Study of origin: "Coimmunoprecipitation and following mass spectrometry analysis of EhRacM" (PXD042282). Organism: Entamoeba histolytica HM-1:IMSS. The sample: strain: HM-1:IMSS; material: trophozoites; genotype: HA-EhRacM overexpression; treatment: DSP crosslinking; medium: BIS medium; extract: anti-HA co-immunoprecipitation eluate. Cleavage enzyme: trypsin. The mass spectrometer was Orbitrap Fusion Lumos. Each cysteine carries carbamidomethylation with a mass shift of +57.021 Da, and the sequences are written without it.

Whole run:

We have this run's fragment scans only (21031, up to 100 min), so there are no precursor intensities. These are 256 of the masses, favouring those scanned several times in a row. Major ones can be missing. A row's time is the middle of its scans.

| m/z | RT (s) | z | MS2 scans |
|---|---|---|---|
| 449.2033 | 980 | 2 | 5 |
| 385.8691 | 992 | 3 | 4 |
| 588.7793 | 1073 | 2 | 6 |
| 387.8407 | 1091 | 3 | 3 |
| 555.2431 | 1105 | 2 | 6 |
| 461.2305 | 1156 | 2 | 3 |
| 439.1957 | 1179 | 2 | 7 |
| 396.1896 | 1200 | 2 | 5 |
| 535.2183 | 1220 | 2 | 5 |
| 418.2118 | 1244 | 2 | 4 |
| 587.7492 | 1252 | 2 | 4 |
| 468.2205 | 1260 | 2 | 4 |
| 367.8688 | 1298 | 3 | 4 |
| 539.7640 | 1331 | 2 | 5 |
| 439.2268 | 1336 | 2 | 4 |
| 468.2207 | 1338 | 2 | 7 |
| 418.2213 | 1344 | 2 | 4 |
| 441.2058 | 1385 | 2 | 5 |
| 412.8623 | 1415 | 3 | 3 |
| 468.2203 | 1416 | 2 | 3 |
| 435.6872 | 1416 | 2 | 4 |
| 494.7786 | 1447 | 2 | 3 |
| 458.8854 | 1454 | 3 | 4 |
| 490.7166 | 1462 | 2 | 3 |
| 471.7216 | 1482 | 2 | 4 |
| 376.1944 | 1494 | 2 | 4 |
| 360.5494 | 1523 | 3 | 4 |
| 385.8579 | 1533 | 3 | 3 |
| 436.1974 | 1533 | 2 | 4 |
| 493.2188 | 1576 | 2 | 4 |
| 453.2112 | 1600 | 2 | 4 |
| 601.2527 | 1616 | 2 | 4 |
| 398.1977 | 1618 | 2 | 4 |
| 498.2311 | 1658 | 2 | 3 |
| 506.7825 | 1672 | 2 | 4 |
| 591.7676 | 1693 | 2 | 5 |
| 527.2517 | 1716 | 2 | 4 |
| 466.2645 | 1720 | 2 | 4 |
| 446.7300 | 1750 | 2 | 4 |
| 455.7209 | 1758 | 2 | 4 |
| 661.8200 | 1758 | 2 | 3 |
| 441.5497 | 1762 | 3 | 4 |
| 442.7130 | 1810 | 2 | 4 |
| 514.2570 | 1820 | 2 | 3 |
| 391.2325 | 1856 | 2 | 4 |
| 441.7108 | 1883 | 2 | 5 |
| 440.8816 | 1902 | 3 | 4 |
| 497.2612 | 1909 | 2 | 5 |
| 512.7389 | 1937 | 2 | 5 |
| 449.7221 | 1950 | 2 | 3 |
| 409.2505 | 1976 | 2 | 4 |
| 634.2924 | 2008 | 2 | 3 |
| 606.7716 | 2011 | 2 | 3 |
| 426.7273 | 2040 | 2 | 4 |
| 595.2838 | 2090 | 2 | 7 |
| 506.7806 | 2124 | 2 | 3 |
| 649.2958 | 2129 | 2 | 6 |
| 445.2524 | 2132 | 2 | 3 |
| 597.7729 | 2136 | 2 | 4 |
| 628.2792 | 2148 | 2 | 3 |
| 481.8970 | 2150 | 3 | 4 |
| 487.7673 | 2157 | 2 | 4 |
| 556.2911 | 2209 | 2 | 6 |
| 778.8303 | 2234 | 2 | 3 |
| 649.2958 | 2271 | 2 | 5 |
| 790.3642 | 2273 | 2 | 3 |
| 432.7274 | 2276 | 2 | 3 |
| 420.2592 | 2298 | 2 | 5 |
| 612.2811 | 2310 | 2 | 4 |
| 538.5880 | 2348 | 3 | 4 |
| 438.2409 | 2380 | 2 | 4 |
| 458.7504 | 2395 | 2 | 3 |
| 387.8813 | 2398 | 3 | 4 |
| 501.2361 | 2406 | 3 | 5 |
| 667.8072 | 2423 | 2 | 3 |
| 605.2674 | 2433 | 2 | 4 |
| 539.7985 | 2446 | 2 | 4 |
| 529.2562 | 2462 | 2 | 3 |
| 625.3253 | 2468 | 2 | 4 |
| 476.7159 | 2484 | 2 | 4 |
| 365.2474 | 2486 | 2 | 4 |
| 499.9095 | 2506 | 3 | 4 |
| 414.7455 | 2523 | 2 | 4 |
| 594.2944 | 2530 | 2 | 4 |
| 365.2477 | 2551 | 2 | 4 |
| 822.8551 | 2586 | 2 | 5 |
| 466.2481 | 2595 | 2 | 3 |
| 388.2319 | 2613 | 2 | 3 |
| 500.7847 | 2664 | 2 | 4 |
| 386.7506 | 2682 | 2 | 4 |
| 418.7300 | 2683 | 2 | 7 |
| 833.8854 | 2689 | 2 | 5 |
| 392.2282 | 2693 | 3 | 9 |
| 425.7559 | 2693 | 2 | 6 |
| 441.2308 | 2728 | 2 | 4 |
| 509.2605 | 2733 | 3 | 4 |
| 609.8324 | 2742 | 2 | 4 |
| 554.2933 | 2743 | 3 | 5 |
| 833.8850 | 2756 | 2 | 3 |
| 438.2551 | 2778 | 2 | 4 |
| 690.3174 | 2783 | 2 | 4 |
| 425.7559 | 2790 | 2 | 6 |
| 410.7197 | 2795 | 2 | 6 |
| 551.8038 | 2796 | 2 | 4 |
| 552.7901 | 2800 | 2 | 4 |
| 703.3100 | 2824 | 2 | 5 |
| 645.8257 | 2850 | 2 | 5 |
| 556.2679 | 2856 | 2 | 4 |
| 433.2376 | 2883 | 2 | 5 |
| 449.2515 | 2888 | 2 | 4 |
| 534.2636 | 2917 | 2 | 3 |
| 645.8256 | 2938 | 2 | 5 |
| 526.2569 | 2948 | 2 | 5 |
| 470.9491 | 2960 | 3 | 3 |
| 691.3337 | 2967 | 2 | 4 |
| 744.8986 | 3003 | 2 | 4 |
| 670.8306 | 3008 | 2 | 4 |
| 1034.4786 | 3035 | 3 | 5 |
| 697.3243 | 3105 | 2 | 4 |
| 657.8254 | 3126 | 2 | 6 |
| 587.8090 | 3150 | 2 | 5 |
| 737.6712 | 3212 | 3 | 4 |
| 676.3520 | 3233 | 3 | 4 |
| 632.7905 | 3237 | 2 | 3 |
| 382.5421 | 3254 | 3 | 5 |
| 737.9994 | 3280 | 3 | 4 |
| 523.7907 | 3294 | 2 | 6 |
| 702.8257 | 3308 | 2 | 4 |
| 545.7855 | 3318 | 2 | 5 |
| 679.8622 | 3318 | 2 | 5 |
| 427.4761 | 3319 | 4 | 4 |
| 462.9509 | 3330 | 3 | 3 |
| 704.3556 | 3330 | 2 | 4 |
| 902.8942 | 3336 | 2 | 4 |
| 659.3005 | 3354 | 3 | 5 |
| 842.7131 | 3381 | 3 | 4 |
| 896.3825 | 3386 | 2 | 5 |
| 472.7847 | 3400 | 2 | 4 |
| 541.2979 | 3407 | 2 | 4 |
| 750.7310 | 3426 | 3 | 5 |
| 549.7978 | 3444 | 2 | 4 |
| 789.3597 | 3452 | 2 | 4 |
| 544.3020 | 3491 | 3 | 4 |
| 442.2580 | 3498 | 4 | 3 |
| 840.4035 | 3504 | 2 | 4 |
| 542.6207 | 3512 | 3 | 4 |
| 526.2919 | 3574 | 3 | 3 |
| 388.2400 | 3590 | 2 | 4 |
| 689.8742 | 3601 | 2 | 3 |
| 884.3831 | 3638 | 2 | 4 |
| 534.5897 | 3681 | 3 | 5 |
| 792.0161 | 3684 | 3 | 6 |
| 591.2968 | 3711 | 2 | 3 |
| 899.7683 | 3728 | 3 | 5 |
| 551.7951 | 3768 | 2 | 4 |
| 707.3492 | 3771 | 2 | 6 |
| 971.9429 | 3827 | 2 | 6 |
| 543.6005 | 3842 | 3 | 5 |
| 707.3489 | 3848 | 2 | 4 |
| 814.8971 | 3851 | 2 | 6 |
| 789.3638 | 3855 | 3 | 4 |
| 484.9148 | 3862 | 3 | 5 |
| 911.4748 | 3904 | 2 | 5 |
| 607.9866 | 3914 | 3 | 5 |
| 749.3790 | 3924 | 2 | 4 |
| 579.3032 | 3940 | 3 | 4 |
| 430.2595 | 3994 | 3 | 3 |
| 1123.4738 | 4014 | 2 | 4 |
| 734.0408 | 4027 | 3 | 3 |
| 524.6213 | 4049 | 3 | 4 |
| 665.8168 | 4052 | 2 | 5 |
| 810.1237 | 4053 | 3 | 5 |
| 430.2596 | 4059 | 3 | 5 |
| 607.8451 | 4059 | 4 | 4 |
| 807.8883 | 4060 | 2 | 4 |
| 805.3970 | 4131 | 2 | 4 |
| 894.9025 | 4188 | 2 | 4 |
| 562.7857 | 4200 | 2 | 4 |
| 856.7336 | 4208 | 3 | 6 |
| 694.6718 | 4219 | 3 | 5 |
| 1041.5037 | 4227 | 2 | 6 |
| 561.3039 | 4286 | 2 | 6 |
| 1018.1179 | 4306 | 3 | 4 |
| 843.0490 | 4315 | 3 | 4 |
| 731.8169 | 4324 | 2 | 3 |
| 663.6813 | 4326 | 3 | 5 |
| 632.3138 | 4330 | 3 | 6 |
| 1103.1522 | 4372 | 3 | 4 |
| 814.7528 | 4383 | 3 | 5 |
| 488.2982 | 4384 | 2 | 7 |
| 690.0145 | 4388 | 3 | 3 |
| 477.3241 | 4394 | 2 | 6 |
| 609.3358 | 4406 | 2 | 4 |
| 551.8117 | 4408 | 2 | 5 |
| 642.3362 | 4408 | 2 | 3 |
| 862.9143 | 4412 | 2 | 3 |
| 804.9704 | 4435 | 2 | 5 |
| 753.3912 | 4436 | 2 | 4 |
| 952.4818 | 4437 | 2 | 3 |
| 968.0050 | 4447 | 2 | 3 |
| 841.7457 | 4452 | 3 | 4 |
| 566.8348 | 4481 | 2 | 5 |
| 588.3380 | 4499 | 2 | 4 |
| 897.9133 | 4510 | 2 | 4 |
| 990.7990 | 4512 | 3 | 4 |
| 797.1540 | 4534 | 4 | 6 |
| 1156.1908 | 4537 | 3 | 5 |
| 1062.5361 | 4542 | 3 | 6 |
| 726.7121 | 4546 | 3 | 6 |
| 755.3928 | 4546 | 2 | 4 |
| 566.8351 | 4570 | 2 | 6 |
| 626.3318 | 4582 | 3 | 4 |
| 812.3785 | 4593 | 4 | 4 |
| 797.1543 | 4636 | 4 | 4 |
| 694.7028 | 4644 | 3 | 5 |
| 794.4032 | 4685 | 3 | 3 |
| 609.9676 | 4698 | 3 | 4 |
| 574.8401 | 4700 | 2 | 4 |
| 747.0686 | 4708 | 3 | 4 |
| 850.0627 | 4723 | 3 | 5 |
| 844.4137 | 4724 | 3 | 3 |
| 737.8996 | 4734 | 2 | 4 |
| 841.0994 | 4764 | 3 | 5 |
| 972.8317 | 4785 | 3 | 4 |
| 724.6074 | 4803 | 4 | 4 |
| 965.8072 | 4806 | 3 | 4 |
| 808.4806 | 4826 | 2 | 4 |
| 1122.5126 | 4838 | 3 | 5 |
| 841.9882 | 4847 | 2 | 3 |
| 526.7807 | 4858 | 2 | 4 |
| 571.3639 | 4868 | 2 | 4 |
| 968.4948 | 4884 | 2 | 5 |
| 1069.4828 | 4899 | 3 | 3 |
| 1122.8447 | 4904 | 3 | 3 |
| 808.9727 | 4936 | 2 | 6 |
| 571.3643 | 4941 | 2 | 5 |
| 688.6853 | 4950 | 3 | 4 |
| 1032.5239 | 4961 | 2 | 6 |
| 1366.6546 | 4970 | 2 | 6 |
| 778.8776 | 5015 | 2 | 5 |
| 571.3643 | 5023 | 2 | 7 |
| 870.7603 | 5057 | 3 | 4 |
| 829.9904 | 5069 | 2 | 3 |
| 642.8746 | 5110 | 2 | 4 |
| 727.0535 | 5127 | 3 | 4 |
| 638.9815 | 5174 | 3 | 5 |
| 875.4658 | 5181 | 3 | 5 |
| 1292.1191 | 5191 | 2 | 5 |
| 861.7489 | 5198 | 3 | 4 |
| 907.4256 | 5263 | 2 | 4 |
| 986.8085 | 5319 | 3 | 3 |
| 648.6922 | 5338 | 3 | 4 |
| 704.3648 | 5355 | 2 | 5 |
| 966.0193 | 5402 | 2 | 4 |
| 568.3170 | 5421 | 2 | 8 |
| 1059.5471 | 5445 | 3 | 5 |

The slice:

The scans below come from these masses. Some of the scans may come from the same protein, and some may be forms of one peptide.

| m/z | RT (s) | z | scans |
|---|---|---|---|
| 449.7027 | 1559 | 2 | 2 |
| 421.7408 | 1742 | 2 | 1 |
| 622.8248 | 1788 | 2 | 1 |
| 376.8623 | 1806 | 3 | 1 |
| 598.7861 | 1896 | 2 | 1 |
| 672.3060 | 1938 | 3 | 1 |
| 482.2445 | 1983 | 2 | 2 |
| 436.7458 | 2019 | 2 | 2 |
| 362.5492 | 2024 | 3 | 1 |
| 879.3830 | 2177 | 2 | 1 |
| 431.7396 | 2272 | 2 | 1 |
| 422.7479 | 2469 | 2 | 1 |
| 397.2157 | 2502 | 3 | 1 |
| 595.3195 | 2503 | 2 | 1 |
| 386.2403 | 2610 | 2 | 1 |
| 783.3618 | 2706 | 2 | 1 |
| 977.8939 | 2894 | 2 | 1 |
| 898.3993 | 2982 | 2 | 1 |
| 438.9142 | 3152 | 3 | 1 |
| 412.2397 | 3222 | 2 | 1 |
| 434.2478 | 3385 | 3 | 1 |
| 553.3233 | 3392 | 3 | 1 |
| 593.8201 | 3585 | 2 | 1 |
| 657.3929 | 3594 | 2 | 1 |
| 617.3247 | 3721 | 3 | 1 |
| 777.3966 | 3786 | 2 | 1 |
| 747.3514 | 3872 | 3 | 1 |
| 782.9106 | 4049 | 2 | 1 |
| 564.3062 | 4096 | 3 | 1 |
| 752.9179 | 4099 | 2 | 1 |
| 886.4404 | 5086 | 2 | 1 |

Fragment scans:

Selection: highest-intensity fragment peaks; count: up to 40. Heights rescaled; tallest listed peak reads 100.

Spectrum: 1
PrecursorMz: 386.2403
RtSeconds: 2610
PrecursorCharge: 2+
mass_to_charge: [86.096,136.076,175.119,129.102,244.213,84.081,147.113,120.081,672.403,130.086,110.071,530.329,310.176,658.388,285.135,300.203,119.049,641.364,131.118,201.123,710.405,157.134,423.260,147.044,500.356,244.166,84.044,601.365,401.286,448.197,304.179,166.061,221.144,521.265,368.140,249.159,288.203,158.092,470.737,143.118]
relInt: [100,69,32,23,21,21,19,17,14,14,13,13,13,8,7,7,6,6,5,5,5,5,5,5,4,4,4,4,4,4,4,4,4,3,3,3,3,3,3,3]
Suggested sequence: VGDVLIR
Conf.: likely, 70%
Other possibilities: VGVDILR (unlikely, 25%)
Protein: Sm protein F (EHI_188130, C4M187), if the peptide is right
Fragment ions under the best match: 86.096 imm(L/I); 129.102 a2; 158.092 y1-NH3; 175.119 y1; 288.203 y2; 401.286 y3; 500.356 y4; 672.403 y6

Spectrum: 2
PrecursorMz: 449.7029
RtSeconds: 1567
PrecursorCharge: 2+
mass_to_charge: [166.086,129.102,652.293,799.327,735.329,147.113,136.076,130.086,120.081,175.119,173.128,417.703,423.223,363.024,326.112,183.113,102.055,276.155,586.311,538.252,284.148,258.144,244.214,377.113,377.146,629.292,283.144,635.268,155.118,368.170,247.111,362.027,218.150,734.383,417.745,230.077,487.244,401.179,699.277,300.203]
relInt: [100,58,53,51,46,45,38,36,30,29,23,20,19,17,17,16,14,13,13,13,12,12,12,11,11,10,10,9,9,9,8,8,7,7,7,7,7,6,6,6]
Suggested sequence: VM[Oxidation]NDFEK
Conf.: confident, 99%
Protein: SNF7 family protein (EHI_194400, C4LZV3)
Fragment ions: 102.055 imm(E); 120.081 imm(F); 129.102 y1-H2O; 130.086 y1-NH3; 147.113 y1; 183.113 b2-CH4SO; 247.111 b2; 258.144 y2-H2O; 276.155 y2; 377.113 int(M[Oxidation]ND); 377.146 int(NDF); 417.703 p-CH4SO^2; 423.223 y3; 538.252 y4; 635.268 y5-NH3; 652.293 y5; 735.329 y6-CH4SO; 799.327 y6

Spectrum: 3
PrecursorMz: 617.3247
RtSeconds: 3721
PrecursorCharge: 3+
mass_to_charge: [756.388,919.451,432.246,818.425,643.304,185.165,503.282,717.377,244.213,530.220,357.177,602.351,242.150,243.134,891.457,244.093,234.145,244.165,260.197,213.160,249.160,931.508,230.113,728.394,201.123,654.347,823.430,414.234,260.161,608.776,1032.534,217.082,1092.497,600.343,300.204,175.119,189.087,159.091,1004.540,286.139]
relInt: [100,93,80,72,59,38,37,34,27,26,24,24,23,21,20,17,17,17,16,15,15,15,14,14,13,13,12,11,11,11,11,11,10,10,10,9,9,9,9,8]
Suggested sequence: EREDLIYITDVAPTSK
Conf.: confident, 99%
Protein: D-3-phosphoglycerate dehydrogenase, putative (EHI_060860, A0A8U0WPL1)
Fragment ions: 189.087 int(TS); 217.082 int(TD); 234.145 y2; 286.139 int(DVA); 357.177 int(APTS); 414.234 y4-H2O; 432.246 y4; 503.282 y5; 530.220 b4; 602.351 y6; 643.304 b5; 717.377 y7; 728.394 a6; 756.388 b6; 818.425 y8; 891.457 a7; 919.451 b7; 931.508 y9; 1004.540 a8; 1032.534 b8

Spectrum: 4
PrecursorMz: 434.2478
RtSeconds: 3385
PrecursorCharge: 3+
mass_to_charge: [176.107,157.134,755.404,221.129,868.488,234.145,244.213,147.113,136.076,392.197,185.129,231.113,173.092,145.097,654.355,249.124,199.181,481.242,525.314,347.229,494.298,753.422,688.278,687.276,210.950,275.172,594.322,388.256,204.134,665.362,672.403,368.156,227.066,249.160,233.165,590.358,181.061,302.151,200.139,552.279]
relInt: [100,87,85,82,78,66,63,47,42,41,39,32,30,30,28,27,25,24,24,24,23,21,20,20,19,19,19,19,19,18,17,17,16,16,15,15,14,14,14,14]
Suggested sequence: FTAILTEHLAGK
Conf.: confident, 99%
Protein: Probable threonine--tRNA ligase, cytoplasmic (EHI_103730, C4LVL5)
Fragment ions: 147.113 y1; 204.134 y2; 221.129 a2; 231.113 b2-H2O; 249.124 b2; 275.172 y3; 302.151 b3-H2O; 368.156 int(TEH); 388.256 y4; 481.242 int(LTEH); 525.314 y5; 654.355 y6; 755.404 y7; 868.488 y8

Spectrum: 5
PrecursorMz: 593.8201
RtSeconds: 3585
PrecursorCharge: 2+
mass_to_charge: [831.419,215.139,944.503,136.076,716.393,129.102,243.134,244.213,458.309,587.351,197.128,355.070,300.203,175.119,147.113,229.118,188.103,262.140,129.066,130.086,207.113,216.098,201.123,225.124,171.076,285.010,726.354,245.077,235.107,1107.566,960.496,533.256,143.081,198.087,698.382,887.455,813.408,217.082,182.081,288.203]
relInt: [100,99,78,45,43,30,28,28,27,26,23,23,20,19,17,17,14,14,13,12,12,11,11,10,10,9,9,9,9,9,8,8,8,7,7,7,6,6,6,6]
Suggested sequence: EIIDEEGLIR
Conf.: confident, 99%
Protein: D-3-phosphoglycerate dehydrogenase, putative (EHI_060860, A0A8U0WPL1)
Fragment ions: 175.119 y1; 201.123 int(ID-CO); 215.139 a2; 217.082 int(DE-CO); 225.124 b2-H2O; 229.118 int(ID); 243.134 b2; 245.077 int(DE); 288.203 y2; 458.309 y4; 587.351 y5; 698.382 y6-H2O; 716.393 y6; 813.408 y7-H2O; 831.419 y7; 944.503 y8

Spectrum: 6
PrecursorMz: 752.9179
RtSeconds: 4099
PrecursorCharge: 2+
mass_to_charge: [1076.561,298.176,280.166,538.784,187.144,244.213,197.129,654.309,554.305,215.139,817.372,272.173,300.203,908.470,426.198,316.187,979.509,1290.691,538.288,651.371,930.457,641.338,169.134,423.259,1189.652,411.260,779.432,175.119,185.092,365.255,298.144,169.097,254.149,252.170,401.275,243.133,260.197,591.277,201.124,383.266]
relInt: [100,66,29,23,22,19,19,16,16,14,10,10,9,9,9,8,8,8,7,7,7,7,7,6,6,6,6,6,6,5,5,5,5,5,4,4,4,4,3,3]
Suggested sequence: LTTLPAEQLDYLK
Conf.: confident, 99%
Protein: Metal dependent hydrolase, putative (EHI_054690, C4M2I8)
Fragment ions: 169.097 int(PA); 187.144 a2; 197.129 b2-H2O; 215.139 b2; 260.197 y2; 298.176 b3-H2O; 316.187 b3; 411.260 b4-H2O; 423.259 y3; 426.198 int(PAEQ); 538.288 y4; 538.784 y9^2; 651.371 y5; 654.309 int(PAEQLD); 779.432 y6; 908.470 y7; 979.509 y8; 1076.561 y9; 1189.652 y10; 1290.691 y11

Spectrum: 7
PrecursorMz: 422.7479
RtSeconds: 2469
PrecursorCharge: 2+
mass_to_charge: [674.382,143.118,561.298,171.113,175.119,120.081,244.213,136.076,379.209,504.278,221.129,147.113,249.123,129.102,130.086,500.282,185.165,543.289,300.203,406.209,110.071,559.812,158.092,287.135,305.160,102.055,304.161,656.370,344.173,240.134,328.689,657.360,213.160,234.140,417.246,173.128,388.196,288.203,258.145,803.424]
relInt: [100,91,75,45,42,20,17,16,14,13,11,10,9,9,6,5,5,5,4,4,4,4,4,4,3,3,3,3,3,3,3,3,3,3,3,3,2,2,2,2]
Suggested sequence: AVLGSIER
Conf.: confident, 99%
Protein: Probable threonine--tRNA ligase, cytoplasmic (EHI_103730, C4LVL5)
Fragment ions: 102.055 imm(E); 143.118 a2; 158.092 y1-NH3; 171.113 b2; 175.119 y1; 185.165 int(VL-CO); 213.160 int(VL); 240.134 int(LGS-H2O); 258.145 int(LGS); 287.135 y2-NH3; 304.161 y2; 328.689 y6-H2O^2; 417.246 y3; 504.278 y4; 543.289 y5-H2O; 561.298 y5; 656.370 y6-H2O; 657.360 y6-NH3; 674.382 y6

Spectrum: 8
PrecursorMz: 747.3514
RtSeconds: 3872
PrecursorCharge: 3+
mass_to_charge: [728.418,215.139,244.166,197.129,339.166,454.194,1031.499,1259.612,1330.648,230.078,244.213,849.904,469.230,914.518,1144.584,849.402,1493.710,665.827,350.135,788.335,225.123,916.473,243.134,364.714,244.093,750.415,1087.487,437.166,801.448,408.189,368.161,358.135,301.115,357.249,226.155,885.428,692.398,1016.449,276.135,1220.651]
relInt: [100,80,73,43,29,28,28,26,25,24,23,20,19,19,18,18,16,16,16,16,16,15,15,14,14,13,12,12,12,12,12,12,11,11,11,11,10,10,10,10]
Suggested sequence: ELNDAGFYADLDDSDNKLPK
Conf.: confident, 99%
Protein: Probable threonine--tRNA ligase, cytoplasmic (EHI_103730, C4LVL5)
Fragment ions: 215.139 a2; 225.123 b2-H2O; 226.155 y2-H2O; 230.078 int(ND); 243.134 b2; 244.093 int(DAG); 244.166 y2; 276.135 int(AGF); 301.115 int(NDA); 339.166 b3-H2O; 350.135 int(YAD); 357.249 y3; 358.135 int(NDAG); 368.161 int(GFY); 454.194 b4-H2O; 665.827 y12^2; 801.448 y7; 849.402 y15^2; 849.904 y15^2 isotope; 916.473 y8; 1031.499 y9; 1144.584 y10; 1259.612 y11; 1330.648 y12; 1493.710 y13

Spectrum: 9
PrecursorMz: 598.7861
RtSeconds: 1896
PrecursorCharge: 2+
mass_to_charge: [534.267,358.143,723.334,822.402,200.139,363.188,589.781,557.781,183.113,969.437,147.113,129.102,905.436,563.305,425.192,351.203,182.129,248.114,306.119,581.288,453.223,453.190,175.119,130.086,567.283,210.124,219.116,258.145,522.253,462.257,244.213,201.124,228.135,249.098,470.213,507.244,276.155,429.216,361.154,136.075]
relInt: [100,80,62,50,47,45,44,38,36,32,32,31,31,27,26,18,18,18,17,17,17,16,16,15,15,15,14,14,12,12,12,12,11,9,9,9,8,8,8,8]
Suggested sequence: QVM[Oxidation]VCTVSEK
Conf.: confident, 99%
Protein: Probable threonine--tRNA ligase, cytoplasmic (EHI_103730, C4LVL5)
Fragment ions: 129.102 y1-H2O; 130.086 y1-NH3; 147.113 y1; 183.113 int(TV-H2O); 200.139 a2; 201.124 int(TV); 210.124 b2-H2O; 228.135 b2; 258.145 y2-H2O; 276.155 y2; 358.143 b3-NH3; 361.154 int(VCT); 363.188 y3; 462.257 y4; 563.305 y5; 589.781 p-H2O^2; 723.334 y6; 822.402 y7; 905.436 y8-CH4SO; 969.437 y8

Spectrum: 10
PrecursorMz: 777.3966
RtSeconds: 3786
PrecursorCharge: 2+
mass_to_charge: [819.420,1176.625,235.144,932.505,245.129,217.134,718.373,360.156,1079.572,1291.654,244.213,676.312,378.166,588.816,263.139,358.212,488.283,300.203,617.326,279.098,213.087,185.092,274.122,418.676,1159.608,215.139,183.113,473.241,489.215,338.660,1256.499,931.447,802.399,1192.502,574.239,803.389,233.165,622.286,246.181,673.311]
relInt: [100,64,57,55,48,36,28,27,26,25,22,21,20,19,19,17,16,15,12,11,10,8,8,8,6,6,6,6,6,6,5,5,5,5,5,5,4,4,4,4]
Suggested sequence: VYDPFITTENQVK
Conf.: confident, 99%
Protein: D-3-phosphoglycerate dehydrogenase, putative (EHI_060860, A0A8U0WPL1)
Fragment ions: 185.092 int(DP-CO); 213.087 int(DP); 215.139 int(IT); 235.144 a2; 245.129 b2-H2O; 246.181 y2; 263.139 b2; 279.098 int(YD); 358.212 int(PFI); 360.156 b3-H2O; 378.166 b3; 473.241 int(DPFI); 488.283 y4; 588.816 y10^2; 617.326 y5; 622.286 b5; 718.373 y6; 802.399 y7-NH3; 819.420 y7; 932.505 y8; 1079.572 y9; 1159.608 y10-NH3; 1176.625 y10; 1291.654 y11

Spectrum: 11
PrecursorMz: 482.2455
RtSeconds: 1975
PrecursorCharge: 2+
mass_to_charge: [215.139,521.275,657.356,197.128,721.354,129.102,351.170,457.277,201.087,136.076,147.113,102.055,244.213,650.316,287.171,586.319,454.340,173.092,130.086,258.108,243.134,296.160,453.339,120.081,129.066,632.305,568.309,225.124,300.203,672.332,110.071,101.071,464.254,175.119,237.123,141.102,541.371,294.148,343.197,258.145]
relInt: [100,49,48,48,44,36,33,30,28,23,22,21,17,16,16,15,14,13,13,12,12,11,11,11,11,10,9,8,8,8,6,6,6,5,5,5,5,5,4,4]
Suggested sequence: EIAEGIGM[Oxidation]K
Conf.: confident, 99%
Protein: D-3-phosphoglycerate dehydrogenase, putative (EHI_060860, A0A8U0WPL1)
Fragment ions: 102.055 a1; 129.102 y1-H2O; 130.086 y1-NH3; 147.113 y1; 173.092 int(AE-CO); 201.087 int(AE); 215.139 a2; 225.124 b2-H2O; 243.134 b2; 258.108 int(AEG); 287.171 y3-CH4SO; 294.148 y2; 296.160 b3-H2O; 351.170 y3; 457.277 y5-CH4SO; 464.254 y4; 521.275 y5; 586.319 y6-CH4SO; 632.305 y6-H2O; 650.316 y6; 657.356 y7-CH4SO; 721.354 y7

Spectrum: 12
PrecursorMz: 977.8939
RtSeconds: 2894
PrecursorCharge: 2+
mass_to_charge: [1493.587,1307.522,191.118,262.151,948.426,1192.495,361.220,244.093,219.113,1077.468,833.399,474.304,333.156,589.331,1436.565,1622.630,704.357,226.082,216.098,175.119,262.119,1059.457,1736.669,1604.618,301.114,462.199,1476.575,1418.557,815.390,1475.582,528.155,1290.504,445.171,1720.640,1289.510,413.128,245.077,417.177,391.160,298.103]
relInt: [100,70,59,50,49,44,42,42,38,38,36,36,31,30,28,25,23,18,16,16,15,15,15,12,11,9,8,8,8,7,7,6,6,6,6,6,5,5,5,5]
Suggested sequence: AFNEGEDDEDEDDIVSR
Conf.: confident, 99%
Protein: SNF7 family protein (EHI_194400, C4LZV3)
Fragment ions: 175.119 y1; 191.118 a2; 216.098 int(NE-CO); 219.113 b2; 226.082 int(NE-H2O); 244.093 int(NE); 245.077 int(ED); 262.119 int(FN); 262.151 y2; 301.114 int(NEG); 333.156 b3; 361.220 y3; 391.160 int(FNE); 445.171 b4-NH3; 462.199 b4; 474.304 y4; 589.331 y5; 704.357 y6; 815.390 y7-H2O; 833.399 y7; 948.426 y8; 1059.457 y9-H2O; 1077.468 y9; 1192.495 y10; 1289.510 y11-H2O; 1290.504 y11-NH3; 1307.522 y11; 1418.557 y12-H2O; 1436.565 y12; 1475.582 y13-H2O; 1476.575 y13-H2O isotope; 1493.587 y13; 1604.618 y14-H2O; 1622.630 y14; 1736.669 y15

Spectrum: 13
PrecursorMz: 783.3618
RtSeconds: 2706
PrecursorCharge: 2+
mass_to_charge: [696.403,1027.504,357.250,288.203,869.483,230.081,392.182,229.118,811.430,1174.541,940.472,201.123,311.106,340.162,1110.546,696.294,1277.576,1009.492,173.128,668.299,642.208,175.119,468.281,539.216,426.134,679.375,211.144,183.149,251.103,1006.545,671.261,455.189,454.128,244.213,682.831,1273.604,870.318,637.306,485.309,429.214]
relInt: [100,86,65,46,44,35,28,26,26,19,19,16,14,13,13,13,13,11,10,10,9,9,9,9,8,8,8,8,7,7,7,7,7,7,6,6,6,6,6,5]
Suggested sequence: LDYM[Oxidation]SEDPNQPLK
Conf.: confident, 99%
Protein: Probable threonine--tRNA ligase, cytoplasmic (EHI_103730, C4LVL5)
Fragment ions: 183.149 int(PL-CO); 201.123 a2; 211.144 int(PL); 229.118 b2; 311.106 int(YM[Oxidation]); 340.162 int(PNQ); 357.250 y3; 392.182 b3; 426.134 int(DYM[Oxidation]); 455.189 int(DPNQ); 468.281 y4-NH3; 485.309 y4; 539.216 b4; 679.375 y6-NH3; 696.403 y6; 811.430 y7; 870.318 b7; 940.472 y8; 1009.492 y9-H2O; 1027.504 y9; 1110.546 y10-CH4SO; 1174.541 y10; 1273.604 y11-CH4SO

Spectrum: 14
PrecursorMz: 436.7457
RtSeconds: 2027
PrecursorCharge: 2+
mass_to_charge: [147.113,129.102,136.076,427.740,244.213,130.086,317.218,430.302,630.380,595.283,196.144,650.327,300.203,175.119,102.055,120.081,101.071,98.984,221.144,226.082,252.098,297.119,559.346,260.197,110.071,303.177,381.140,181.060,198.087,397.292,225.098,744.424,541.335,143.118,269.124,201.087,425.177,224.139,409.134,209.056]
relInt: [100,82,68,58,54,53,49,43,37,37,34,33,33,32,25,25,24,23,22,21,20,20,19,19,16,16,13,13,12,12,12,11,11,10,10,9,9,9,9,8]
Suggested sequence: QNAELGIK
Conf.: confident, 99%
Protein: SNF7 family protein (EHI_194400, C4LZV3)
Fragment ions: 101.071 a1; 102.055 imm(E); 129.102 y1-H2O; 130.086 y1-NH3; 147.113 y1; 201.087 int(AE); 225.098 b2-H2O; 226.082 b2-NH3; 260.197 y2; 297.119 b3-NH3; 317.218 y3; 425.177 b4-H2O; 427.740 p-H2O^2; 430.302 y4; 541.335 y5-H2O; 559.346 y5; 595.283 b6-H2O; 630.380 y6; 744.424 y7

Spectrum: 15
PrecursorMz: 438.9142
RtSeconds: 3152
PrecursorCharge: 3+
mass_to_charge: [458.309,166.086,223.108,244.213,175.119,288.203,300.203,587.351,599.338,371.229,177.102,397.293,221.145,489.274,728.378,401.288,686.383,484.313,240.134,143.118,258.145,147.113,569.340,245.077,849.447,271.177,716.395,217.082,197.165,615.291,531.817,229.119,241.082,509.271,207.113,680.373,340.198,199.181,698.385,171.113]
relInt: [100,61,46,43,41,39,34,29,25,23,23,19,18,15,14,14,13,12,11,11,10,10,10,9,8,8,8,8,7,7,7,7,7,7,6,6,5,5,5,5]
Relative to scan 5, this peptide measures about 128.10 Da heavier. The peaks in common include that scan's y1, y2, y4, y5 and y6. Shifted by that mass: scan 5's b2 to 371.229 (b3 here).
Suggested sequence: KEIIDEEGLIR
Conf.: confident, 99%
Protein: D-3-phosphoglycerate dehydrogenase, putative (EHI_060860, A0A8U0WPL1)
Fragment ions: 143.118 int(GL-CO); 171.113 int(GL); 175.119 y1; 217.082 int(DE-CO); 221.145 y4-NH3^2; 229.119 int(ID); 240.134 b2-H2O; 245.077 int(DE); 258.145 b2; 271.177 y2-NH3; 288.203 y2; 371.229 b3; 401.288 y3; 458.309 y4; 484.313 b4; 569.340 y5-H2O; 587.351 y5; 599.338 b5; 698.385 y6-H2O; 716.395 y6; 728.378 b6

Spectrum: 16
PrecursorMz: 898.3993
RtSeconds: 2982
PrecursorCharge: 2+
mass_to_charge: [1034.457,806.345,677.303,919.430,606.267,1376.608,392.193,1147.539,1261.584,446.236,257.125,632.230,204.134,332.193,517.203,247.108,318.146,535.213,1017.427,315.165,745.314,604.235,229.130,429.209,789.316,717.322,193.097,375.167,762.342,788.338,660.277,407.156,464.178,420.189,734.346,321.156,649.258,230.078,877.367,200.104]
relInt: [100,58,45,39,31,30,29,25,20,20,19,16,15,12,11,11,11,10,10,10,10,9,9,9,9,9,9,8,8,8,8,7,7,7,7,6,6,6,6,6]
Suggested sequence: AGAGYDNIDIEACNQGK
Conf.: confident, 99%
Protein: D-3-phosphoglycerate dehydrogenase, putative (EHI_060860, A0A8U0WPL1)
Fragment ions: 200.104 b3; 204.134 y2; 229.130 a4; 230.078 int(DN); 257.125 b4; 315.165 y3-NH3; 332.193 y3; 392.193 a5; 407.156 int(AGYD); 420.189 b5; 429.209 y4-NH3; 446.236 y4; 517.203 b6-H2O; 535.213 b6; 606.267 y5; 632.230 b7-NH3; 649.258 b7; 660.277 y6-NH3; 677.303 y6; 734.346 a8; 745.314 b8-NH3; 762.342 b8; 788.338 y7-H2O; 789.316 y7-NH3; 806.345 y7; 877.367 b9; 919.430 y8; 1017.427 y9-NH3; 1034.457 y9; 1147.539 y10; 1261.584 y11; 1376.608 y12

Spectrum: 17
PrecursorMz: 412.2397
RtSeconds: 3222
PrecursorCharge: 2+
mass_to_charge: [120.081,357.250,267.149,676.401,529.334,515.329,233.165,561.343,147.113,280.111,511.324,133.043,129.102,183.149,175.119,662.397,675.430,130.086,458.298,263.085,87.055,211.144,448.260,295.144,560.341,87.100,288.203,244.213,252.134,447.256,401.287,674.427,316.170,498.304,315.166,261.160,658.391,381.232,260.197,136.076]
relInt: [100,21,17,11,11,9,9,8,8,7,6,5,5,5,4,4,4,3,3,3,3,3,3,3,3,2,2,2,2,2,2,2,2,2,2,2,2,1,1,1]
Suggested sequence: FFATPIK
Conf.: confident, 99%
Protein: D-3-phosphoglycerate dehydrogenase, putative (EHI_060860, A0A8U0WPL1)
Fragment ions: 120.081 imm(F); 129.102 y1-H2O; 130.086 y1-NH3; 147.113 y1; 183.149 int(PI-CO); 211.144 int(PI); 260.197 y2; 267.149 a2; 295.144 b2; 357.250 y3; 458.298 y4; 511.324 y5-H2O; 529.334 y5; 658.391 y6-H2O; 676.401 y6

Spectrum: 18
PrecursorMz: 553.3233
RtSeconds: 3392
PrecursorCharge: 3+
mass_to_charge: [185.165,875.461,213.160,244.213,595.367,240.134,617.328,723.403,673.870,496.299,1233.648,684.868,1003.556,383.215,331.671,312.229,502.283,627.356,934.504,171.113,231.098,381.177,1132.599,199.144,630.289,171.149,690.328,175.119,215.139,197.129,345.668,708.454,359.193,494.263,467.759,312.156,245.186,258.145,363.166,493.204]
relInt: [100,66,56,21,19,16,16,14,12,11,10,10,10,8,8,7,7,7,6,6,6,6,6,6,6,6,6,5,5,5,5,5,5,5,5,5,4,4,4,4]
Suggested sequence: IVVITEKPFAENAVK
Conf.: probable, 90%
Protein: D-3-phosphoglycerate dehydrogenase, putative (EHI_060860, A0A8U0WPL1)
Fragment ions: 171.113 int(AV); 171.149 int(VV-CO); 185.165 a2; 197.129 int(IT-H2O); 199.144 int(VV); 213.160 b2; 215.139 int(IT); 231.098 int(TE); 240.134 int(EK-H2O); 258.145 int(EK); 312.229 b3; 359.193 int(TEK); 502.283 y9^2; 617.328 y11^2; 630.289 int(PFAENA); 673.870 y12^2; 723.403 y13^2; 875.461 y8; 1003.556 y9; 1132.599 y10; 1233.648 y11

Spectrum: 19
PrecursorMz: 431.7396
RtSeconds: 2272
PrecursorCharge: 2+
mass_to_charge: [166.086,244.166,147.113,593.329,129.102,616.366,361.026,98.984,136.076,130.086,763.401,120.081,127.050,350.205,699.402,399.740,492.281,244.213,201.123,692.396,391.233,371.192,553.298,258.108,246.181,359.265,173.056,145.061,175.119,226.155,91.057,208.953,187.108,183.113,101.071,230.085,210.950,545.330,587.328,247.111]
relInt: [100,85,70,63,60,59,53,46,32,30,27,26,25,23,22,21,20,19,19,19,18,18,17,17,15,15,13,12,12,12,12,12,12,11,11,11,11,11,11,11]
Suggested sequence: VM[Oxidation]AADLVK
Conf.: confident, 99%
Protein: SNF7 family protein (EHI_194400, C4LZV3)
Fragment ions: 129.102 y1-H2O; 130.086 y1-NH3; 147.113 y1; 183.113 b2-CH4SO; 246.181 y2; 247.111 b2; 258.108 int(AAD); 359.265 y3; 371.192 int(AADL); 399.740 p-CH4SO^2; 545.330 y5; 553.298 b6-CH4SO; 616.366 y6; 699.402 y7-CH4SO; 763.401 y7
Further peaks fit a co-eluting peptide: GDVTTFPK, charge 2, m/z 432.73; its peaks: 173.056 b2; 244.166 y2; 391.233 y3; 492.281 y4; 593.329 y5; 692.396 y6

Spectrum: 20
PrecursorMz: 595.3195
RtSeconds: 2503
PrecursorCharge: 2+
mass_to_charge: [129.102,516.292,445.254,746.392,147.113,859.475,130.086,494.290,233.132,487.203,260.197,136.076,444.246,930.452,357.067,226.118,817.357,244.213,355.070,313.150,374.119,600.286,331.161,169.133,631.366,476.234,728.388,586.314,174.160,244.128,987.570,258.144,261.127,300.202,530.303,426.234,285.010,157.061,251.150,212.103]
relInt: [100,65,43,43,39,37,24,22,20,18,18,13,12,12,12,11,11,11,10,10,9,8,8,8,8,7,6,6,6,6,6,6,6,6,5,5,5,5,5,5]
Suggested sequence: SDKIDEEIIK
Conf.: confident, 99%
Protein: D-3-phosphoglycerate dehydrogenase, putative (EHI_060860, A0A8U0WPL1)
Fragment ions: 129.102 y1-H2O; 130.086 y1-NH3; 147.113 y1; 244.128 int(DK); 260.197 y2; 313.150 b3-H2O; 331.161 b3; 374.119 int(DEE); 426.234 b4-H2O; 444.246 b4; 487.203 int(IDEE); 494.290 y8^2; 586.314 p-H2O^2; 631.366 y5; 728.388 y6-H2O; 746.392 y6; 817.357 b7; 859.475 y7; 987.570 y8

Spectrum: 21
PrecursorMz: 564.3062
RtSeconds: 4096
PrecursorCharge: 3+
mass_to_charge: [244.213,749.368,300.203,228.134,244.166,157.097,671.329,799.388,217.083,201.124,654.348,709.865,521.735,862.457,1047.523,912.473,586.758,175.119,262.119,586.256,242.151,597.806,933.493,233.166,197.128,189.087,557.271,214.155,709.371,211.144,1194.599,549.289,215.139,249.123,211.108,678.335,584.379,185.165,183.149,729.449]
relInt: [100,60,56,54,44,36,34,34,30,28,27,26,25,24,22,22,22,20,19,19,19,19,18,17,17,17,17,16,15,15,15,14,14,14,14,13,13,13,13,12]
Suggested sequence: GVVQLFNAIAEHQHK
Conf.: confident, 99%
Protein: Uncharacterized protein (EHI_168230, C4M4Q9)
Fragment ions: 157.097 b2; 549.289 y4; 597.806 y10^2; 654.348 y11^2; 678.335 y5; 709.371 y12-H2O^2; 709.865 y12-NH3^2; 749.368 y6; 862.457 y7; 933.493 y8; 1047.523 y9; 1194.599 y10

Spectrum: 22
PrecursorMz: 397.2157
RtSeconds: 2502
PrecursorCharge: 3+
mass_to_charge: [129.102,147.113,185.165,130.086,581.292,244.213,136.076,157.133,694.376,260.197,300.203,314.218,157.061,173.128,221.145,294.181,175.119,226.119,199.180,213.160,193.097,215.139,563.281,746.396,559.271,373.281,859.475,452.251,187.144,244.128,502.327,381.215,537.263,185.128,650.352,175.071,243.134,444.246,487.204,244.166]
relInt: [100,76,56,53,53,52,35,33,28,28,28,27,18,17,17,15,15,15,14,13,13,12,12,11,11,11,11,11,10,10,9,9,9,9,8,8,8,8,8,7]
The same neutral mass as scan 20, at another charge and at about the same time. Shared peaks include that scan's b4, y1, y2, y6 and y7.
Suggested sequence: SDKIDEEIIK
Conf.: confident, 99%
Protein: D-3-phosphoglycerate dehydrogenase, putative (EHI_060860, A0A8U0WPL1)
Fragment ions: 129.102 y1-H2O; 130.086 y1-NH3; 147.113 y1; 175.071 a2; 187.144 y3^2; 260.197 y2; 373.281 y3; 444.246 b4; 487.204 int(IDEE); 502.327 y4; 559.271 b5; 746.396 y6; 859.475 y7

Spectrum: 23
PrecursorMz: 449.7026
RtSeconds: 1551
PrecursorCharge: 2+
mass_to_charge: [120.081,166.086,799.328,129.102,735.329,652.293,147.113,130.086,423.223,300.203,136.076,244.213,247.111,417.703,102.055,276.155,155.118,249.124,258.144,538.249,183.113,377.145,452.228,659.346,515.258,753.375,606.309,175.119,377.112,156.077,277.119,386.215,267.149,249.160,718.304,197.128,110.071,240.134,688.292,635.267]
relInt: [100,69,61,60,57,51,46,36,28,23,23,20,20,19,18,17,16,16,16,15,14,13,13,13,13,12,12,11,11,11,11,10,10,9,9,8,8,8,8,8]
The same precursor as scan 2 and at about the same time. Recurring here: scan 2's b2, y1, y2, y3, y4, y5 and y6.
Suggested sequence: VM[Oxidation]NDFEK
Conf.: confident, 99%
Protein: SNF7 family protein (EHI_194400, C4LZV3)
Fragment ions: 102.055 imm(E); 120.081 imm(F); 129.102 y1-H2O; 130.086 y1-NH3; 147.113 y1; 183.113 b2-CH4SO; 247.111 b2; 249.124 int(FE-CO); 258.144 y2-H2O; 276.155 y2; 277.119 int(FE); 377.112 int(M[Oxidation]ND); 377.145 int(NDF); 417.703 p-CH4SO^2; 423.223 y3; 538.249 y4; 635.267 y5-NH3; 652.293 y5; 688.292 b6-CH4SO; 735.329 y6-CH4SO; 799.328 y6

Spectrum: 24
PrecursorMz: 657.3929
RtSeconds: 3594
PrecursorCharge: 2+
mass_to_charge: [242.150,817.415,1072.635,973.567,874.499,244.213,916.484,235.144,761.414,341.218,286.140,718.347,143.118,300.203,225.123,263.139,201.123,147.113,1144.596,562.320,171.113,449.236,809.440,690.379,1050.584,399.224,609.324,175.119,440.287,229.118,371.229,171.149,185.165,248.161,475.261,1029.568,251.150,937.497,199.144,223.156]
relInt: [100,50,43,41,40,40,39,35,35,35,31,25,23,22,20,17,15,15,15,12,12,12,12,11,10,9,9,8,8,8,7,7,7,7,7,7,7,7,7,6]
Suggested sequence: LQVVIAQLNSTK
Conf.: confident, 99%
Protein: SNF7 family protein (EHI_194400, C4LZV3)
Fragment ions: 147.113 y1; 171.149 int(VV-CO); 199.144 int(VV); 225.123 b2-NH3; 242.150 b2; 248.161 y2; 341.218 b3; 440.287 b4; 449.236 y4; 562.320 y5; 690.379 y6; 761.414 y7; 874.499 y8; 973.567 y9; 1072.635 y10

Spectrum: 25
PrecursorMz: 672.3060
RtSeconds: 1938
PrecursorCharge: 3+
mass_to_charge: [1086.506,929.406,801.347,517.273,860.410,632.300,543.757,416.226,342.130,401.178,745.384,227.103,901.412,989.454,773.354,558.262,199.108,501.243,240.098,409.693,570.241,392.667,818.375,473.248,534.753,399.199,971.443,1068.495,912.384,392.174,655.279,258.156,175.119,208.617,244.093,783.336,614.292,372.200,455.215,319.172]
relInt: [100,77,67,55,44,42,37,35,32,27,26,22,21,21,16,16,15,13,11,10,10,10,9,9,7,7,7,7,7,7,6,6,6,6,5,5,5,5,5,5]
Suggested sequence: TRNEGNEQPEDLDTPGSR
Conf.: confident, 99%
Protein: SNF7 family protein (EHI_194400, C4LZV3)
Fragment ions: 175.119 y1; 199.108 int(TP); 208.617 y4^2; 227.103 int(PE); 244.093 int(NE); 258.156 b2; 319.172 y3; 342.130 int(PED); 372.200 b3; 392.174 b7-H2O^2; 392.667 b7-NH3^2; 399.199 y4-NH3; 401.178 b7^2; 416.226 y4; 455.215 int(PEDL); 473.248 a4; 501.243 b4; 517.273 y5; 534.753 y10-H2O^2; 543.757 y10^2; 558.262 b5; 570.241 int(PEDLD); 614.292 y6-H2O; 632.300 y6; 655.279 b6-NH3; 745.384 y7; 773.354 a7; 783.336 b7-H2O; 801.347 b7; 860.410 y8; 901.412 a8; 912.384 b8-NH3; 929.406 b8; 971.443 y9-H2O; 989.454 y9; 1068.495 y10-H2O; 1086.506 y10

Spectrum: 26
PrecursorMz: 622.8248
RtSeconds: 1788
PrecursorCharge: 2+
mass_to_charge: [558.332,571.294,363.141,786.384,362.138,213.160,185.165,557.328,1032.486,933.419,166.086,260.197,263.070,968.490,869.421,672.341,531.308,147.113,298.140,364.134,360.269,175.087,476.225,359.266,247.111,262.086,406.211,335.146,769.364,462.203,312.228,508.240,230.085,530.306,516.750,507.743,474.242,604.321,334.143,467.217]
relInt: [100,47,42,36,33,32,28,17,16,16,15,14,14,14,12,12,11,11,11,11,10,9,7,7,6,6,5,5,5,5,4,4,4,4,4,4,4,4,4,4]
Suggested sequence: IVVM[Oxidation]NTPGQNR
Conf.: confident, 99%
Protein: D-3-phosphoglycerate dehydrogenase, putative (EHI_060860, A0A8U0WPL1)
Fragment ions: 185.165 a2; 213.160 b2; 312.228 b3; 462.203 int(VM[Oxidation]NT); 467.217 y8^2; 474.242 y4; 507.743 y9-H2O^2; 508.240 y9-NH3^2; 516.750 y9^2; 571.294 y5; 672.341 y6; 769.364 y7-NH3; 786.384 y7; 869.421 y8-CH4SO; 933.419 y8; 968.490 y9-CH4SO; 1032.486 y9

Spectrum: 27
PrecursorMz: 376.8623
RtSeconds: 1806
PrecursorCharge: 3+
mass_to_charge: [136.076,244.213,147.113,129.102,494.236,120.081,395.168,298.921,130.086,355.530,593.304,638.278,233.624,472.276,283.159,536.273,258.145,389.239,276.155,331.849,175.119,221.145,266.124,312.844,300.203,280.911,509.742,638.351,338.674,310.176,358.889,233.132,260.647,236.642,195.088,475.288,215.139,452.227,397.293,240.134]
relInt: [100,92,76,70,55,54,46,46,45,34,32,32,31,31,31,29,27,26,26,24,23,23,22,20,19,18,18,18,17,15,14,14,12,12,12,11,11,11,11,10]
Suggested sequence: AGHEVVM[Oxidation]IEK
Conf.: confident, 99%
Protein: D-3-phosphoglycerate dehydrogenase, putative (EHI_060860, A0A8U0WPL1)
Fragment ions: 129.102 y1-H2O; 130.086 y1-NH3; 147.113 y1; 258.145 y2-H2O; 266.124 b3; 276.155 y2; 355.530 p-CH4SO^3; 389.239 y3; 395.168 b4; 472.276 y4-CH4SO; 494.236 b5; 536.273 y4; 593.304 b6

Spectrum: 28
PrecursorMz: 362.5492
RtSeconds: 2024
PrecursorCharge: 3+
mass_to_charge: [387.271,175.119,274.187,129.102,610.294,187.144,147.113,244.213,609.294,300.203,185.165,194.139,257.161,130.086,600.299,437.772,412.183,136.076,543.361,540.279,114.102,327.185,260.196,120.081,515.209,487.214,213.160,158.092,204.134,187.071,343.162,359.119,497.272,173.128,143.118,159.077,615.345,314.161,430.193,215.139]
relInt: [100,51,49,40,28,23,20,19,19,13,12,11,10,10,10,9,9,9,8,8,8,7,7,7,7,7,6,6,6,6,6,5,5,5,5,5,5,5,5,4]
Suggested sequence: IKDADGVIVR
Conf.: confident, 98%
Protein: D-3-phosphoglycerate dehydrogenase, putative (EHI_060860, A0A8U0WPL1)
Fragment ions: 158.092 y1-NH3; 159.077 int(DA-CO); 175.119 y1; 185.165 int(VI-CO); 187.071 int(DA); 194.139 y3^2; 213.160 int(VI); 257.161 y2-NH3; 274.187 y2; 343.162 int(ADGV); 359.119 int(DADG); 387.271 y3; 430.193 int(KDAD); 543.361 y5; 600.299 b6

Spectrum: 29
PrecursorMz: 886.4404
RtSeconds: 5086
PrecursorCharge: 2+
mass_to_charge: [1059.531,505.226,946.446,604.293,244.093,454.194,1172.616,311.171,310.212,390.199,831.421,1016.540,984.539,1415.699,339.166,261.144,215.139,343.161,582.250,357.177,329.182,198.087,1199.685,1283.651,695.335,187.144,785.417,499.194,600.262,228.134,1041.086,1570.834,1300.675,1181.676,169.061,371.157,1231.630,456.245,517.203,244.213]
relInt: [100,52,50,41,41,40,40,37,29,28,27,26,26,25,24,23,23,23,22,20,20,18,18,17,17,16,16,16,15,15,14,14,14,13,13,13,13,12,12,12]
Suggested sequence: EGGLDQILDNIVDNEK
Conf.: confident, 99%
Protein: Uncharacterized protein (EHI_168230, C4M4Q9)
Fragment ions: 169.061 b2-H2O; 228.134 int(NI); 244.093 b3; 329.182 a4; 339.166 b4-H2O; 343.161 int(LDN); 357.177 b4; 390.199 y3; 454.194 b5-H2O; 456.245 int(ILDN); 505.226 y4; 582.250 b6-H2O; 600.262 b6; 604.293 y5; 695.335 b7-H2O; 831.421 y7; 946.446 y8; 1059.531 y9; 1172.616 y10; 1283.651 y11-NH3; 1300.675 y11; 1415.699 y12

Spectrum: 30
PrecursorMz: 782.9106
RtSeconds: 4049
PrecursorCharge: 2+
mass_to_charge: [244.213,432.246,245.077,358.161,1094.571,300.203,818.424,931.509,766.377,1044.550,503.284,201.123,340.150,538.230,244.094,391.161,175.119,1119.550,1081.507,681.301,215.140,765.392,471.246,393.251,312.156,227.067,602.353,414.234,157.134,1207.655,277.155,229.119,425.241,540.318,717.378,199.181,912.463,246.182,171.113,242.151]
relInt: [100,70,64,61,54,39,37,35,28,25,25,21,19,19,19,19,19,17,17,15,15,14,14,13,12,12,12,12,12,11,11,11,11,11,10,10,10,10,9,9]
Against scan 3, the neutral mass is about 285.15 Da lighter. Shared peaks include that scan's y4, y5, y6, y7, y8 and y9. Shifted by that mass: scan 3's b4 to 245.077 (b2 here), b5 to 358.161 (b3 here), b6 to 471.246 (b4 here).
Suggested sequence: EDLIYITDVAPTSK
Conf.: confident, 99%
Protein: D-3-phosphoglycerate dehydrogenase, putative (EHI_060860, A0A8U0WPL1)
Fragment ions: 171.113 int(VA); 201.123 int(DL-CO); 215.140 int(IT); 227.067 b2-H2O; 229.119 int(DL); 245.077 b2; 277.155 int(IY); 340.150 b3-H2O; 358.161 b3; 414.234 y4-H2O; 432.246 y4; 471.246 b4; 503.284 y5; 602.353 y6; 717.378 y7; 818.424 y8; 931.509 y9; 1094.571 y10; 1207.655 y11

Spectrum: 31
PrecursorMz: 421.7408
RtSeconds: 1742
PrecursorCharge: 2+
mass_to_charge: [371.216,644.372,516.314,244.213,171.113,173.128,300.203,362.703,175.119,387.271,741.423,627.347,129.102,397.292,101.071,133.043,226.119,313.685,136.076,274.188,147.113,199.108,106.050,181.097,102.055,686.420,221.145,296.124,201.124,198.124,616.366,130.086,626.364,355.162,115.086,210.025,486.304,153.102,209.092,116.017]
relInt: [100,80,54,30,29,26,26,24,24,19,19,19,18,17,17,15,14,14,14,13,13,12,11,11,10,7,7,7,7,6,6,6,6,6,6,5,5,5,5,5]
Suggested sequence: TPQEIVR
Conf.: confident, 99%
Protein: SNF7 family protein (EHI_194400, C4LZV3)
Fragment ions: 101.071 imm(Q); 102.055 imm(E); 171.113 a2; 175.119 y1; 181.097 b2-H2O; 198.124 int(PQ-CO); 199.108 b2; 226.119 int(PQ); 274.188 y2; 313.685 y5-H2O^2; 355.162 int(PQE); 362.703 y6-NH3^2; 371.216 y6^2; 387.271 y3; 516.314 y4; 626.364 y5-H2O; 627.347 y5-NH3; 644.372 y5; 741.423 y6

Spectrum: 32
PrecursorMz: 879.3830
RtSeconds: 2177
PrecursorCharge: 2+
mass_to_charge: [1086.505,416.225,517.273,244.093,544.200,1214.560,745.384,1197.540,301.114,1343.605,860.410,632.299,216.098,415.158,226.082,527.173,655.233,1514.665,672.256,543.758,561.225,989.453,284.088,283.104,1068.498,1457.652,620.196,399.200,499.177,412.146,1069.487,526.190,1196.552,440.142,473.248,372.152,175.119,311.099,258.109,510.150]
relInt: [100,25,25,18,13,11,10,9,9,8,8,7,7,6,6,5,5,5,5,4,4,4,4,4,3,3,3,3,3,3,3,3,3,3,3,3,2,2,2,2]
Against scan 25, the neutral mass is about 257.14 Da lighter. The peaks in common include scan 25's y4, y5, y6, y7, y8, y9, y10 and y10^2. Moved by the same mass: scan 25's b4 to 244.093 (b2 here), b5 to 301.114 (b3 here), b7 to 544.200 (b5 here), b8 to 672.256 (b6 here).
Suggested sequence: NEGNEQPEDLDTPGSR
Conf.: confident, 99%
Protein: SNF7 family protein (EHI_194400, C4LZV3)
Fragment ions: 175.119 y1; 216.098 a2; 226.082 b2-H2O; 244.093 b2; 258.109 int(EQ); 283.104 b3-H2O; 284.088 b3-NH3; 301.114 b3; 372.152 int(NEQ); 399.200 y4-NH3; 415.158 b4; 416.225 y4; 517.273 y5; 526.190 b5-H2O; 527.173 b5-NH3; 543.758 y10^2; 544.200 b5; 632.299 y6; 655.233 b6-NH3; 672.256 b6; 745.384 y7; 860.410 y8; 989.453 y9; 1068.498 y10-H2O; 1069.487 y10-NH3; 1086.505 y10; 1196.552 y11-H2O; 1197.540 y11-NH3; 1214.560 y11; 1343.605 y12; 1457.652 y13; 1514.665 y14

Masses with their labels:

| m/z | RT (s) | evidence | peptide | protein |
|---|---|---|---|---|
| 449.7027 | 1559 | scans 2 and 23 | VM[Oxidation]NDFEK | SNF7 family protein (C4LZV3) |
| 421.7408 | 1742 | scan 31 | TPQEIVR | SNF7 family protein (C4LZV3) |
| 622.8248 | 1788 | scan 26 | IVVM[Oxidation]NTPGQNR | D-3-phosphoglycerate dehydrogenase, putative (A0A8U0WPL1) |
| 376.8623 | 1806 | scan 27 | AGHEVVM[Oxidation]IEK | D-3-phosphoglycerate dehydrogenase, putative (A0A8U0WPL1) |
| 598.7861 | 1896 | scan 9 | QVM[Oxidation]VCTVSEK | Probable threonine--tRNA ligase, cytoplasmic (C4LVL5) |
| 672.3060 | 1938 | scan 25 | TRNEGNEQPEDLDTPGSR | SNF7 family protein (C4LZV3) |
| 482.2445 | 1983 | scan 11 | EIAEGIGM[Oxidation]K | D-3-phosphoglycerate dehydrogenase, putative (A0A8U0WPL1) |
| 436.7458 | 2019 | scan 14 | QNAELGIK | SNF7 family protein (C4LZV3) |
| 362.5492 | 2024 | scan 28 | IKDADGVIVR | D-3-phosphoglycerate dehydrogenase, putative (A0A8U0WPL1) |
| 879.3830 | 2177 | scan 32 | NEGNEQPEDLDTPGSR | SNF7 family protein (C4LZV3) |
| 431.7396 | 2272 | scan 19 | VM[Oxidation]AADLVK | SNF7 family protein (C4LZV3) |
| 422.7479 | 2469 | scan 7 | AVLGSIER | Probable threonine--tRNA ligase, cytoplasmic (C4LVL5) |
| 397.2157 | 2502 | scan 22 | SDKIDEEIIK | D-3-phosphoglycerate dehydrogenase, putative (A0A8U0WPL1) |
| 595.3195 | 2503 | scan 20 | SDKIDEEIIK | D-3-phosphoglycerate dehydrogenase, putative (A0A8U0WPL1) |
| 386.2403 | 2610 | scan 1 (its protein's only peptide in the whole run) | VGDVLIR (uncertain) | Sm protein F (C4M187), if the peptide is right (rests on one peptide) |
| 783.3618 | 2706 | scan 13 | LDYM[Oxidation]SEDPNQPLK | Probable threonine--tRNA ligase, cytoplasmic (C4LVL5) |
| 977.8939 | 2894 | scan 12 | AFNEGEDDEDEDDIVSR | SNF7 family protein (C4LZV3) |
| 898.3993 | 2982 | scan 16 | AGAGYDNIDIEACNQGK | D-3-phosphoglycerate dehydrogenase, putative (A0A8U0WPL1) |
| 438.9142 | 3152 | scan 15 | KEIIDEEGLIR | D-3-phosphoglycerate dehydrogenase, putative (A0A8U0WPL1) |
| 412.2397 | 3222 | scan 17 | FFATPIK | D-3-phosphoglycerate dehydrogenase, putative (A0A8U0WPL1) |
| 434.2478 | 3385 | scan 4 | FTAILTEHLAGK | Probable threonine--tRNA ligase, cytoplasmic (C4LVL5) |
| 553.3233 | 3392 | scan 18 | IVVITEKPFAENAVK | D-3-phosphoglycerate dehydrogenase, putative (A0A8U0WPL1) |
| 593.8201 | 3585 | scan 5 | EIIDEEGLIR | D-3-phosphoglycerate dehydrogenase, putative (A0A8U0WPL1) |
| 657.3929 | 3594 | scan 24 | LQVVIAQLNSTK | SNF7 family protein (C4LZV3) |
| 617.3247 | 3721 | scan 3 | EREDLIYITDVAPTSK | D-3-phosphoglycerate dehydrogenase, putative (A0A8U0WPL1) |
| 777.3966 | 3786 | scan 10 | VYDPFITTENQVK | D-3-phosphoglycerate dehydrogenase, putative (A0A8U0WPL1) |
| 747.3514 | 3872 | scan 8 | ELNDAGFYADLDDSDNKLPK | Probable threonine--tRNA ligase, cytoplasmic (C4LVL5) |
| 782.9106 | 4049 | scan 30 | EDLIYITDVAPTSK | D-3-phosphoglycerate dehydrogenase, putative (A0A8U0WPL1) |
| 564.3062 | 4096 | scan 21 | GVVQLFNAIAEHQHK | Uncharacterized protein (C4M4Q9) |
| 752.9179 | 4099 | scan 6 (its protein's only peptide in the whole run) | LTTLPAEQLDYLK | Metal dependent hydrolase, putative (C4M2I8) (rests on one peptide) |
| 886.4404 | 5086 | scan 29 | EGGLDQILDNIVDNEK | Uncharacterized protein (C4M4Q9) |

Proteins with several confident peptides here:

- Scans 2, 12, 14, 19, 23, 24, 25, 31 and 32: 8 peptides of SNF7 family protein (EHI_194400, C4LZV3). These scans cover residues 9-15, 60-67, 75-86, 124-138, 205-222 and 226-242 of its 246 residues.
- Scans 3, 5, 10, 11, 15, 16, 17, 18, 20, 22, 26, 27, 28 and 30: 13 peptides of D-3-phosphoglycerate dehydrogenase, putative (EHI_060860, A0A8U0WPL1). These scans cover residues 3-17, 26-35, 46-65, 76-103, 149-157, 160-172, 218-228, 232-247 and 257-263 of its 299 residues.
- Scans 4, 7, 8, 9 and 13: 5 peptides of Probable threonine--tRNA ligase, cytoplasmic (EHI_103730, C4LVL5). These scans cover residues 533-545, 553-572, 581-590 and 601-620 of its 676 residues.
- Scans 21 and 29: 2 peptides of Uncharacterized protein (EHI_168230, C4M4Q9). These scans cover residues 5-20 and 74-88 of its 208 residues.